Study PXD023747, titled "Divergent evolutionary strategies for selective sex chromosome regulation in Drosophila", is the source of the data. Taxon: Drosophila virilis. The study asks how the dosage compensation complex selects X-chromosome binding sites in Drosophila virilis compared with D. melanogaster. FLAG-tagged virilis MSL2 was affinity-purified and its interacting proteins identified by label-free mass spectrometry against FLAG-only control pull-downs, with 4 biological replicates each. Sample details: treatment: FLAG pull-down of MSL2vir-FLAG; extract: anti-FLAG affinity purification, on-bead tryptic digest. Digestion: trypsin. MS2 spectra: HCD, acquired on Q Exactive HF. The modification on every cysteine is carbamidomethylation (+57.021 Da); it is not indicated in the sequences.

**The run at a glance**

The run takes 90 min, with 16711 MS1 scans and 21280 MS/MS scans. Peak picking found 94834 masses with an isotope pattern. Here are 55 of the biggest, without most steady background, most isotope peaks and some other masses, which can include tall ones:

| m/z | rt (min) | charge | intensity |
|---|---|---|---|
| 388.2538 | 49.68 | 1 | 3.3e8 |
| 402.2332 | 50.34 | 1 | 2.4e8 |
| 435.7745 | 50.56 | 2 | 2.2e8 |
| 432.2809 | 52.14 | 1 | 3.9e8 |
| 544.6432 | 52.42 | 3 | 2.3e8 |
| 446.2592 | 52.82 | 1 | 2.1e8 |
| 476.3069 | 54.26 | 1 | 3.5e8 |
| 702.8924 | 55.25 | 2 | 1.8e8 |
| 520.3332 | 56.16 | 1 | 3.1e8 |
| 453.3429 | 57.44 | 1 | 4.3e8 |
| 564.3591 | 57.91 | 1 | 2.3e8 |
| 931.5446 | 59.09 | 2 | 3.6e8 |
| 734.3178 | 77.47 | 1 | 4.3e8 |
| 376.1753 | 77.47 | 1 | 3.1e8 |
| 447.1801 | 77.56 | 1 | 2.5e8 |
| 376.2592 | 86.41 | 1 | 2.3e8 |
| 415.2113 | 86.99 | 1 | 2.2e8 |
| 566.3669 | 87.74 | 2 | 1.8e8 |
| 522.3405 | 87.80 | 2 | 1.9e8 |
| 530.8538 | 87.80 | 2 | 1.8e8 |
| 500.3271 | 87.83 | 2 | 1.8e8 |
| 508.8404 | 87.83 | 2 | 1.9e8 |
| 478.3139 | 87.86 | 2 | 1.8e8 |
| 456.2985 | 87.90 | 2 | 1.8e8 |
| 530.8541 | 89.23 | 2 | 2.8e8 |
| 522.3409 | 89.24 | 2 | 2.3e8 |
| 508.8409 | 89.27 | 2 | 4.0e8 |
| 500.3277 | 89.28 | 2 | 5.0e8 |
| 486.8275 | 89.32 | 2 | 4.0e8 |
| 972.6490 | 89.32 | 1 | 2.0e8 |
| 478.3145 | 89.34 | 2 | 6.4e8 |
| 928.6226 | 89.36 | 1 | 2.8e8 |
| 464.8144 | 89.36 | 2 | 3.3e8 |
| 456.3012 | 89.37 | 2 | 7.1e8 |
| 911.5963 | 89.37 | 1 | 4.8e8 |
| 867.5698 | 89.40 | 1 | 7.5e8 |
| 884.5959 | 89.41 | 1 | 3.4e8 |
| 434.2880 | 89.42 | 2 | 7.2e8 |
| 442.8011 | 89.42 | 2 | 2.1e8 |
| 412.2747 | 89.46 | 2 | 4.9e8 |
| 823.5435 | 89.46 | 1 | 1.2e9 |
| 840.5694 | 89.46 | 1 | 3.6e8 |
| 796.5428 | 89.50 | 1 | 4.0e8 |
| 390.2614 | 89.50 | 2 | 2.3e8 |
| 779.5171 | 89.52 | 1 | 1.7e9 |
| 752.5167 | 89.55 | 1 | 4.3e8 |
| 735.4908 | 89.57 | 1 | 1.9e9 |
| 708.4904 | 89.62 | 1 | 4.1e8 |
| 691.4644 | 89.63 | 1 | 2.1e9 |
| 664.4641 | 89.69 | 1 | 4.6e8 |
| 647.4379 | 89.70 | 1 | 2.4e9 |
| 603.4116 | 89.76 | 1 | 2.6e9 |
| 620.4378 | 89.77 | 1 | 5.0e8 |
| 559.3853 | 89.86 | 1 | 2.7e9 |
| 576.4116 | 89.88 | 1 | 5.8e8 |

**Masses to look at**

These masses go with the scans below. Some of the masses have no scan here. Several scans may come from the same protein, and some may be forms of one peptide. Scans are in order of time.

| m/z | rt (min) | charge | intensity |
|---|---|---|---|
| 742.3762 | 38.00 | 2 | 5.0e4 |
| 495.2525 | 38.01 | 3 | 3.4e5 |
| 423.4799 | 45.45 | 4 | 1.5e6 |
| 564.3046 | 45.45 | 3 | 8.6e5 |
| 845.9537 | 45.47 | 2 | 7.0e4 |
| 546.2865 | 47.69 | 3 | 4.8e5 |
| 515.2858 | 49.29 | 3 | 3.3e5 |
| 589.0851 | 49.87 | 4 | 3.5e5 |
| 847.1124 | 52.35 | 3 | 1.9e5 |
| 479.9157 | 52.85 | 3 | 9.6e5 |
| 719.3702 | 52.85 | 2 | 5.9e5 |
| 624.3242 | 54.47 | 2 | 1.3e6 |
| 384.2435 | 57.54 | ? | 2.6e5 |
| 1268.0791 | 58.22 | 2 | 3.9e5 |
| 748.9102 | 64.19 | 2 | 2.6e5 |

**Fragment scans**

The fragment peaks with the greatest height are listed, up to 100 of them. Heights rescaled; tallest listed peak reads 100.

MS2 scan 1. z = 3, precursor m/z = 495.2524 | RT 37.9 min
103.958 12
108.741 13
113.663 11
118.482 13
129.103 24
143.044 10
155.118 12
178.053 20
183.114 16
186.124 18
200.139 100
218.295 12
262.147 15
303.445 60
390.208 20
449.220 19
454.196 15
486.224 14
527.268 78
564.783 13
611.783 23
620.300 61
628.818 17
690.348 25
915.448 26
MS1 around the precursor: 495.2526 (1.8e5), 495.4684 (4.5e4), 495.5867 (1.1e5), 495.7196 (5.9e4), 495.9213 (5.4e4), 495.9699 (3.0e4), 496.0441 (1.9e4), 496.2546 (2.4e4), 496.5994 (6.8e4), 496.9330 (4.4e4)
Assignment: NLQNVEMKHQSR
ID confidence: 0.99
Lower-ranked matches: none in contention
From: Guanylate kinase-associated protein mars (Dvir\GJ19758, B4MCM0)
Marked peaks: a2 (200.14) | y2 (262.15) | y3 (390.21) | y7-H2O++ (449.22) | y4 (527.27) | y9++ (564.78) | y10-NH3++ (620.30) | y10++ (628.82) | y7 (915.45)

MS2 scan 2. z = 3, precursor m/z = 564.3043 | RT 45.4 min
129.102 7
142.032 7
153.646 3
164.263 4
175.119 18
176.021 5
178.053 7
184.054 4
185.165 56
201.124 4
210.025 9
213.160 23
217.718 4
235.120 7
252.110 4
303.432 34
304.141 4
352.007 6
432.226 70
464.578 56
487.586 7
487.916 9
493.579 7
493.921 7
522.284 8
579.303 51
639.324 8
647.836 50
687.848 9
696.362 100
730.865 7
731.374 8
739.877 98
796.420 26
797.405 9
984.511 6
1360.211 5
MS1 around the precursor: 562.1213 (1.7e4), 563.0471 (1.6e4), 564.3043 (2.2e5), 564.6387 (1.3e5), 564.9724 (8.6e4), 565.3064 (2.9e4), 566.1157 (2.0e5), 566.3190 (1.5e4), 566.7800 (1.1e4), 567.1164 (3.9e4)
Assignment: VLSPHNNIEINRER
ID confidence: 0.99
Lower-ranked matches: none in contention
From: Guanylate kinase-associated protein mars (Dvir\GJ19758, B4MCM0)
Marked peaks: y1 (175.12) | a2 (185.17) | int. LS (201.12) | b2 (213.16) | int. PH (235.12) | int. HN (252.11) | y11+++ (464.58) | y8++ (522.28) | y9++ (579.30) | y10-NH3++ (639.32) | y10++ (647.84) | y11-NH3++ (687.85) | y11++ (696.36) | y12-H2O++ (730.87) | y12++ (739.88) | y13++ (796.42)

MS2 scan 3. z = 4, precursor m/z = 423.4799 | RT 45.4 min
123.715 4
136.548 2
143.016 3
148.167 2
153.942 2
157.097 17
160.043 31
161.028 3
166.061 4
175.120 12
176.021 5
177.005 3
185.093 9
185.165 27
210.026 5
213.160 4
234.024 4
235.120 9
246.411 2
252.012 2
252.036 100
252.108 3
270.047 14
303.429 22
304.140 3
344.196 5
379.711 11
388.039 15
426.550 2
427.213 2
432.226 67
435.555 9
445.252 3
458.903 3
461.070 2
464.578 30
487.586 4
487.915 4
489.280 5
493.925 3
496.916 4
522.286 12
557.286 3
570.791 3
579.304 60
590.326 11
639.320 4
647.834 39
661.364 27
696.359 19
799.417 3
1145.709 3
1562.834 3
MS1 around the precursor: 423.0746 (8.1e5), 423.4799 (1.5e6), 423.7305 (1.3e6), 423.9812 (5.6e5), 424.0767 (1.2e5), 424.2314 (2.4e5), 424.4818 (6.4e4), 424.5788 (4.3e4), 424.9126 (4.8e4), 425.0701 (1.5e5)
Same neutral mass as scan 2, at another charge and at about the same time. Recurring here: that scan's b2, y1, y8++, y9++, y10++, y11++ and y11+++.
Assignment: VLSPHNNIEINRER
ID confidence: 0.99
Lower-ranked matches: none in contention
From: Guanylate kinase-associated protein mars (Dvir\GJ19758, B4MCM0)
Marked peaks: int. SP-CO (157.10) | y1 (175.12) | int. SP (185.09) | a2 (185.17) | b2 (213.16) | int. PH (235.12) | int. HN (252.11) | y5++ (344.20) | y10+++ (432.23) | y11+++ (464.58) | y8++ (522.29) | y4-NH3 (557.29) | y9-NH3++ (570.79) | y9++ (579.30) | y10-NH3++ (639.32) | y10++ (647.83) | y11++ (696.36)

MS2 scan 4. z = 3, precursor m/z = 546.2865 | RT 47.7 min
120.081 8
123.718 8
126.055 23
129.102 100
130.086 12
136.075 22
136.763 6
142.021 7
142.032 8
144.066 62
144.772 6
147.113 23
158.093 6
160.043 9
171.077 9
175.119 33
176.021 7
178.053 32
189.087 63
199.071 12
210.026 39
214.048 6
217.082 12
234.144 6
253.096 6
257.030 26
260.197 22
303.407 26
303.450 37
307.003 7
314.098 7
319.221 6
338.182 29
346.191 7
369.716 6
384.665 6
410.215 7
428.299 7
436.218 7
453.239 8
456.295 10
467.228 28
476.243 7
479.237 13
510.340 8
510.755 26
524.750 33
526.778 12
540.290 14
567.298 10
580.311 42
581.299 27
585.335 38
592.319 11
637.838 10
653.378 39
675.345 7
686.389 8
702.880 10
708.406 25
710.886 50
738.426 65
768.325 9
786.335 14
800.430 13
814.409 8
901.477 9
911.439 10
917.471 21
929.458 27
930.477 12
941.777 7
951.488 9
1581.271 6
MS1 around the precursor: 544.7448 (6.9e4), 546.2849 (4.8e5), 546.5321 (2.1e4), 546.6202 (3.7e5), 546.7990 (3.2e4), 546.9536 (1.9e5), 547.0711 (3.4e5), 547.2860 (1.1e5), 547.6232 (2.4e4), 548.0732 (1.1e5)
Assignment: DTDNRPSIGGNHLLK
ID confidence: 0.99
Lower-ranked matches: none in contention
From: Guanylate kinase-associated protein mars (Dvir\GJ19758, B4MCM0)
Marked peaks: y1-H2O (129.10) | y1-NH3 (130.09) | y1 (147.11) | a2 (189.09) | b2-H2O (199.07) | b2 (217.08) | y2 (260.20) | b3-H2O (314.10) | y7++ (369.72) | b7-H2O++ (384.67) | y4 (510.34) | y12++ (653.38) | y13++ (710.89) | y7 (738.43) | b7-H2O (768.33) | b7 (786.34)
Apparently also in the isolation window: RISVETGGEKIEYR, 3+, precursor 546.29. Ions: y1 (175.12) | y2 (338.18) | b4 (456.30) | y3 (467.23) | y4 (580.31) | b5 (585.34) | y5 (708.41) | b8 (800.43) | y8 (951.49)

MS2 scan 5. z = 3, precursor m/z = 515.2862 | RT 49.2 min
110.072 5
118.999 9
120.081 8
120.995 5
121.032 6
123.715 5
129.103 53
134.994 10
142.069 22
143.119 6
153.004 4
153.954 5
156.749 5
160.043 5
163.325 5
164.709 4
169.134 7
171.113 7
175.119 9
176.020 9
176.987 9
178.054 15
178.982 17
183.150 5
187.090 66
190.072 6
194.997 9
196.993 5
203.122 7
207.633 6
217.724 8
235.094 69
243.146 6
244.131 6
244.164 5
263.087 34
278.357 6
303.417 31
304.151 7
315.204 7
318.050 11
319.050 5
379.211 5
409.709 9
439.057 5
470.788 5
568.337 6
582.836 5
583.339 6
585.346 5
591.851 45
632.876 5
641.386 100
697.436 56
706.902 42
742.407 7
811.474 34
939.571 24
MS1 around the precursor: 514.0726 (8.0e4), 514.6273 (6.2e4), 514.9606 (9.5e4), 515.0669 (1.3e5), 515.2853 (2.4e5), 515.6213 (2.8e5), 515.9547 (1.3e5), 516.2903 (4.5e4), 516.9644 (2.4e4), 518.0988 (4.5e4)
Assignment: MMVGSVKNPLRSPK
ID confidence: 0.99
Lower-ranked matches: none in contention
From: Guanylate kinase-associated protein mars (Dvir\GJ19758, B4MCM0)
Marked peaks: y1-H2O (129.10) | a2 (235.09) | int. KN (243.15) | y2 (244.16) | b2 (263.09) | int. SVK (315.20) | y11-H2O++ (582.84) | y11-NH3++ (583.34) | y11++ (591.85) | y12-NH3++ (632.88) | y12++ (641.39) | y6 (697.44) | y13++ (706.90) | y7 (811.47) | y8 (939.57)

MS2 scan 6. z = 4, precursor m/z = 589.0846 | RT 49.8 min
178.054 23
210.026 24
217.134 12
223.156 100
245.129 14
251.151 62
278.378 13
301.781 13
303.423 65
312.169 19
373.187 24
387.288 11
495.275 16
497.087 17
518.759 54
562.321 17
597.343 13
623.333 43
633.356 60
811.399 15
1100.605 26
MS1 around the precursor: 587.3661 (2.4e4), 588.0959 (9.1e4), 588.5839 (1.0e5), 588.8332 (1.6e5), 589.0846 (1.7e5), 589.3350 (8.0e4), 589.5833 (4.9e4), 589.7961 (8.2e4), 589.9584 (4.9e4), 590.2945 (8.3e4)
Assignment: HIPFQVATTKKPSSPVASTAGVK selected as M+2
ID confidence: 0.90
Lower-ranked matches: none in contention
From: Guanylate kinase-associated protein mars (Dvir\GJ19758, B4MCM0)
Marked peaks: int. PF-CO (217.13) | a2 (223.16) | int. PF (245.13) | b2 (251.15) | b5++ (312.17) | int. PFQ (373.19) | b4 (495.28) | y6 (562.32) | b17+++ (597.34) | b5 (623.33) | y7 (633.36) | y12 (1100.61)

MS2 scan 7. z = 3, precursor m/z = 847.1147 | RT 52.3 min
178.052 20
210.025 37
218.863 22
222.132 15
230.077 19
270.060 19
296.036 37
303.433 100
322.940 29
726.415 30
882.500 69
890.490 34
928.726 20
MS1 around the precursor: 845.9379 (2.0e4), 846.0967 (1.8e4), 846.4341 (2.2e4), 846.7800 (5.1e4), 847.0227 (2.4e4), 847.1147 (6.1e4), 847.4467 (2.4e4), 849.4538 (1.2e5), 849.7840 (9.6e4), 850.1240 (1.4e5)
Assignment: DNSNNTLIQSPSEKKPETPVALR selected as M+1
ID confidence: 0.60
Lower-ranked matches: none in contention
From: Guanylate kinase-associated protein mars (Dvir\GJ19758, B4MCM0), if the peptide is right
Marked peaks: b2 (230.08) | y13++ (726.42) | y8 (882.50) | y16++ (890.49)

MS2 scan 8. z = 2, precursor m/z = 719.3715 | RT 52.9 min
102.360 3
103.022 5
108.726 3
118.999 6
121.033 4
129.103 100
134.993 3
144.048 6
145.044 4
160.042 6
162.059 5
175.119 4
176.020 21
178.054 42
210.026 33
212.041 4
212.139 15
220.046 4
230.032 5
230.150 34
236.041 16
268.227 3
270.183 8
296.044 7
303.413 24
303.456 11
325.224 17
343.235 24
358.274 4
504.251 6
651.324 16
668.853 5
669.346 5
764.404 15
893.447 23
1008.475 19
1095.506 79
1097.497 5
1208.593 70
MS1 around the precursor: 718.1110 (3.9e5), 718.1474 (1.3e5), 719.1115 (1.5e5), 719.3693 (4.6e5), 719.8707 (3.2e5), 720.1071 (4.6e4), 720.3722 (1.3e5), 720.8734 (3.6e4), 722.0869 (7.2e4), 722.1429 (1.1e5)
Assignment: TKLSDELFQSNR
ID confidence: 0.99
Lower-ranked matches: none in contention
From: Guanylate kinase-associated protein mars (Dvir\GJ19758, B4MCM0)
Marked peaks: y1 (175.12) | b2-H2O (212.14) | b2 (230.15) | b3-H2O (325.22) | b3 (343.24) | y4 (504.25) | y5 (651.32) | y11++ (668.85) | y6 (764.40) | y7 (893.45) | y8 (1008.48) | y9 (1095.51) | y10 (1208.59)

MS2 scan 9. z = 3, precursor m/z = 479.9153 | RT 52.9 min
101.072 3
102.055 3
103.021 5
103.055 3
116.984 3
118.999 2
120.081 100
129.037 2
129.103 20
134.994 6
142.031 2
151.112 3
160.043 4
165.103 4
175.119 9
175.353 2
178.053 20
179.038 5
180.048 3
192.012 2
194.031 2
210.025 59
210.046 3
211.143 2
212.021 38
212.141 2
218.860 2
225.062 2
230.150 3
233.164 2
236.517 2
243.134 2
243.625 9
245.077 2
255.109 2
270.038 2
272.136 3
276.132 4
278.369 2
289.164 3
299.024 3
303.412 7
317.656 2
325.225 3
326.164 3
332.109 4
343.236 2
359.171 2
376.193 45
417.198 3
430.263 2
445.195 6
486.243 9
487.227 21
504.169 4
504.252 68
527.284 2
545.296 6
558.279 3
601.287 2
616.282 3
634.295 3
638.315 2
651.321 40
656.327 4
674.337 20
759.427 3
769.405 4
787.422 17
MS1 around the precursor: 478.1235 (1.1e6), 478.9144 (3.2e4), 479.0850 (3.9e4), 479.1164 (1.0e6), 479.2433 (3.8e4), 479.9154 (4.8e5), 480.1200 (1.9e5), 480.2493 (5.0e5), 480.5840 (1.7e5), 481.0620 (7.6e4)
The same neutral mass as scan 8, in a different charge state and at about the same time. Shared peaks include scan 8's b2, b3, y1, y4 and y5.
Assignment: TKLSDELFQSNR
ID confidence: 0.99
Lower-ranked matches: none in contention
From: Guanylate kinase-associated protein mars (Dvir\GJ19758, B4MCM0)
Marked peaks: immonium Q (101.07) | immonium E (102.06) | immonium F (120.08) | y1 (175.12) | b2-H2O (212.14) | b2 (230.15) | int. EL (243.13) | y4-H2O++ (243.63) | int. DE (245.08) | y2-NH3 (272.14) | int. FQ (276.13) | y2 (289.16) | b3-H2O (325.23) | y5++ (326.16) | int. SDE (332.11) | b3 (343.24) | y3-NH3 (359.17) | y3 (376.19) | b4 (430.26) | int. LSDE (445.20) | y4-H2O (486.24) | y4-NH3 (487.23) | y4 (504.25) | b5-H2O (527.28) | b5 (545.30) | y5-NH3 (634.30) | y5 (651.32) | b6-H2O (656.33) | b6 (674.34) | a7 (759.43) | b7-H2O (769.41) | b7 (787.42)

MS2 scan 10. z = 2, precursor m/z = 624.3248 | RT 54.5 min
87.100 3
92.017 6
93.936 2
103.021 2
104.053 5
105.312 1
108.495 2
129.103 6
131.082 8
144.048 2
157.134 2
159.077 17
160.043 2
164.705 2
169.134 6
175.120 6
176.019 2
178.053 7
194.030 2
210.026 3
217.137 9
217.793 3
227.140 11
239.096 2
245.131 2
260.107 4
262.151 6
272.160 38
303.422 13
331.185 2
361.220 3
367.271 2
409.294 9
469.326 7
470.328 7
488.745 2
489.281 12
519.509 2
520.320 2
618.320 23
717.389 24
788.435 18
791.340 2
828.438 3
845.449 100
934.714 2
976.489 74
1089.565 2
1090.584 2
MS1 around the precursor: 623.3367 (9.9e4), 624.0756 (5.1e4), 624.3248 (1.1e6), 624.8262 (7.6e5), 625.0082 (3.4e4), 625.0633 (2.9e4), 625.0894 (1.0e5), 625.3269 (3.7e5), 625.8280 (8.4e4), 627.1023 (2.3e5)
Assignment: SAIMGAVEQVSR
ID confidence: 0.99
Lower-ranked matches: none in contention
From: Guanylate kinase-associated protein mars (Dvir\GJ19758, B4MCM0)
Marked peaks: immonium M (104.05) | a2 (131.08) | b2 (159.08) | y1 (175.12) | int. IM-CO (217.14) | int. IM (245.13) | int. MGA (260.11) | y2 (262.15) | b3 (272.16) | y3 (361.22) | y9++ (488.75) | y4 (489.28) | y5 (618.32) | y6 (717.39) | y7 (788.44) | y8 (845.45) | y9 (976.49) | y10 (1089.57)

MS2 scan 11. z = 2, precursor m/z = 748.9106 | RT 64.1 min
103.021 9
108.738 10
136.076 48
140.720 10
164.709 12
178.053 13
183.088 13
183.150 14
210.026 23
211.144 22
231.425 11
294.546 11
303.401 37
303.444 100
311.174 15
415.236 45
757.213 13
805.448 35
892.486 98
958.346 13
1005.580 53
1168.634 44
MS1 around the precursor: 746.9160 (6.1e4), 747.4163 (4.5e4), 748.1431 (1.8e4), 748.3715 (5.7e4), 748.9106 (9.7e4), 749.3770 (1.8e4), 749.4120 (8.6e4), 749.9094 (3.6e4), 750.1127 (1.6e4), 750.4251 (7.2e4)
Assignment: QSIYLSPFVTVSR
ID confidence: 0.90
Lower-ranked matches: none in contention
From: Guanylate kinase-associated protein mars (Dvir\GJ19758, B4MCM0)
Marked peaks: immonium Y (136.08) | b3-H2O (311.17) | y7 (805.45) | y8 (892.49) | y9 (1005.58) | y10 (1168.63)

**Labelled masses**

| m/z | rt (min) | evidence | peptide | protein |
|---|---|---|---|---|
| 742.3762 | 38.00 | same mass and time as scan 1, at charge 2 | NLQNVEMKHQSR | Guanylate kinase-associated protein mars (B4MCM0) |
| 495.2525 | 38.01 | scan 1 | NLQNVEMKHQSR | Guanylate kinase-associated protein mars (B4MCM0) |
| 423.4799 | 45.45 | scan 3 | VLSPHNNIEINRER | Guanylate kinase-associated protein mars (B4MCM0) |
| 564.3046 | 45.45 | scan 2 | VLSPHNNIEINRER | Guanylate kinase-associated protein mars (B4MCM0) |
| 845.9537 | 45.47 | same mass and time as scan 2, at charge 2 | VLSPHNNIEINRER | Guanylate kinase-associated protein mars (B4MCM0) |
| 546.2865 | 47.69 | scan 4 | DTDNRPSIGGNHLLK | Guanylate kinase-associated protein mars (B4MCM0) |
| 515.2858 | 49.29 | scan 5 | MMVGSVKNPLRSPK | Guanylate kinase-associated protein mars (B4MCM0) |
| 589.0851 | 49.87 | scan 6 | HIPFQVATTKKPSSPVASTAGVK selected as M+2 | Guanylate kinase-associated protein mars (B4MCM0) |
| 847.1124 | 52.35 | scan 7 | DNSNNTLIQSPSEKKPETPVALR selected as M+1 (uncertain) | Guanylate kinase-associated protein mars (B4MCM0), if the peptide is right |
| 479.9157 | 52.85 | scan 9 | TKLSDELFQSNR | Guanylate kinase-associated protein mars (B4MCM0) |
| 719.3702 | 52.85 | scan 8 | TKLSDELFQSNR | Guanylate kinase-associated protein mars (B4MCM0) |
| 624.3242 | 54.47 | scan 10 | SAIMGAVEQVSR | Guanylate kinase-associated protein mars (B4MCM0) |
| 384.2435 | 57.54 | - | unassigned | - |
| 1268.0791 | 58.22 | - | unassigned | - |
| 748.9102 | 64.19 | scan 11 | QSIYLSPFVTVSR | Guanylate kinase-associated protein mars (B4MCM0) |

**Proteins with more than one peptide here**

- Scans 1, 2, 3, 4, 5, 6, 8, 9, 10 and 11: 8 peptides of Guanylate kinase-associated protein mars (Dvir\GJ19758, B4MCM0). These scans cover residues 5-18, 24-35, 254-267, 481-503, 519-530, 741-753 and 999-1025 of its 1139 residues. Scan 7 may belong here too.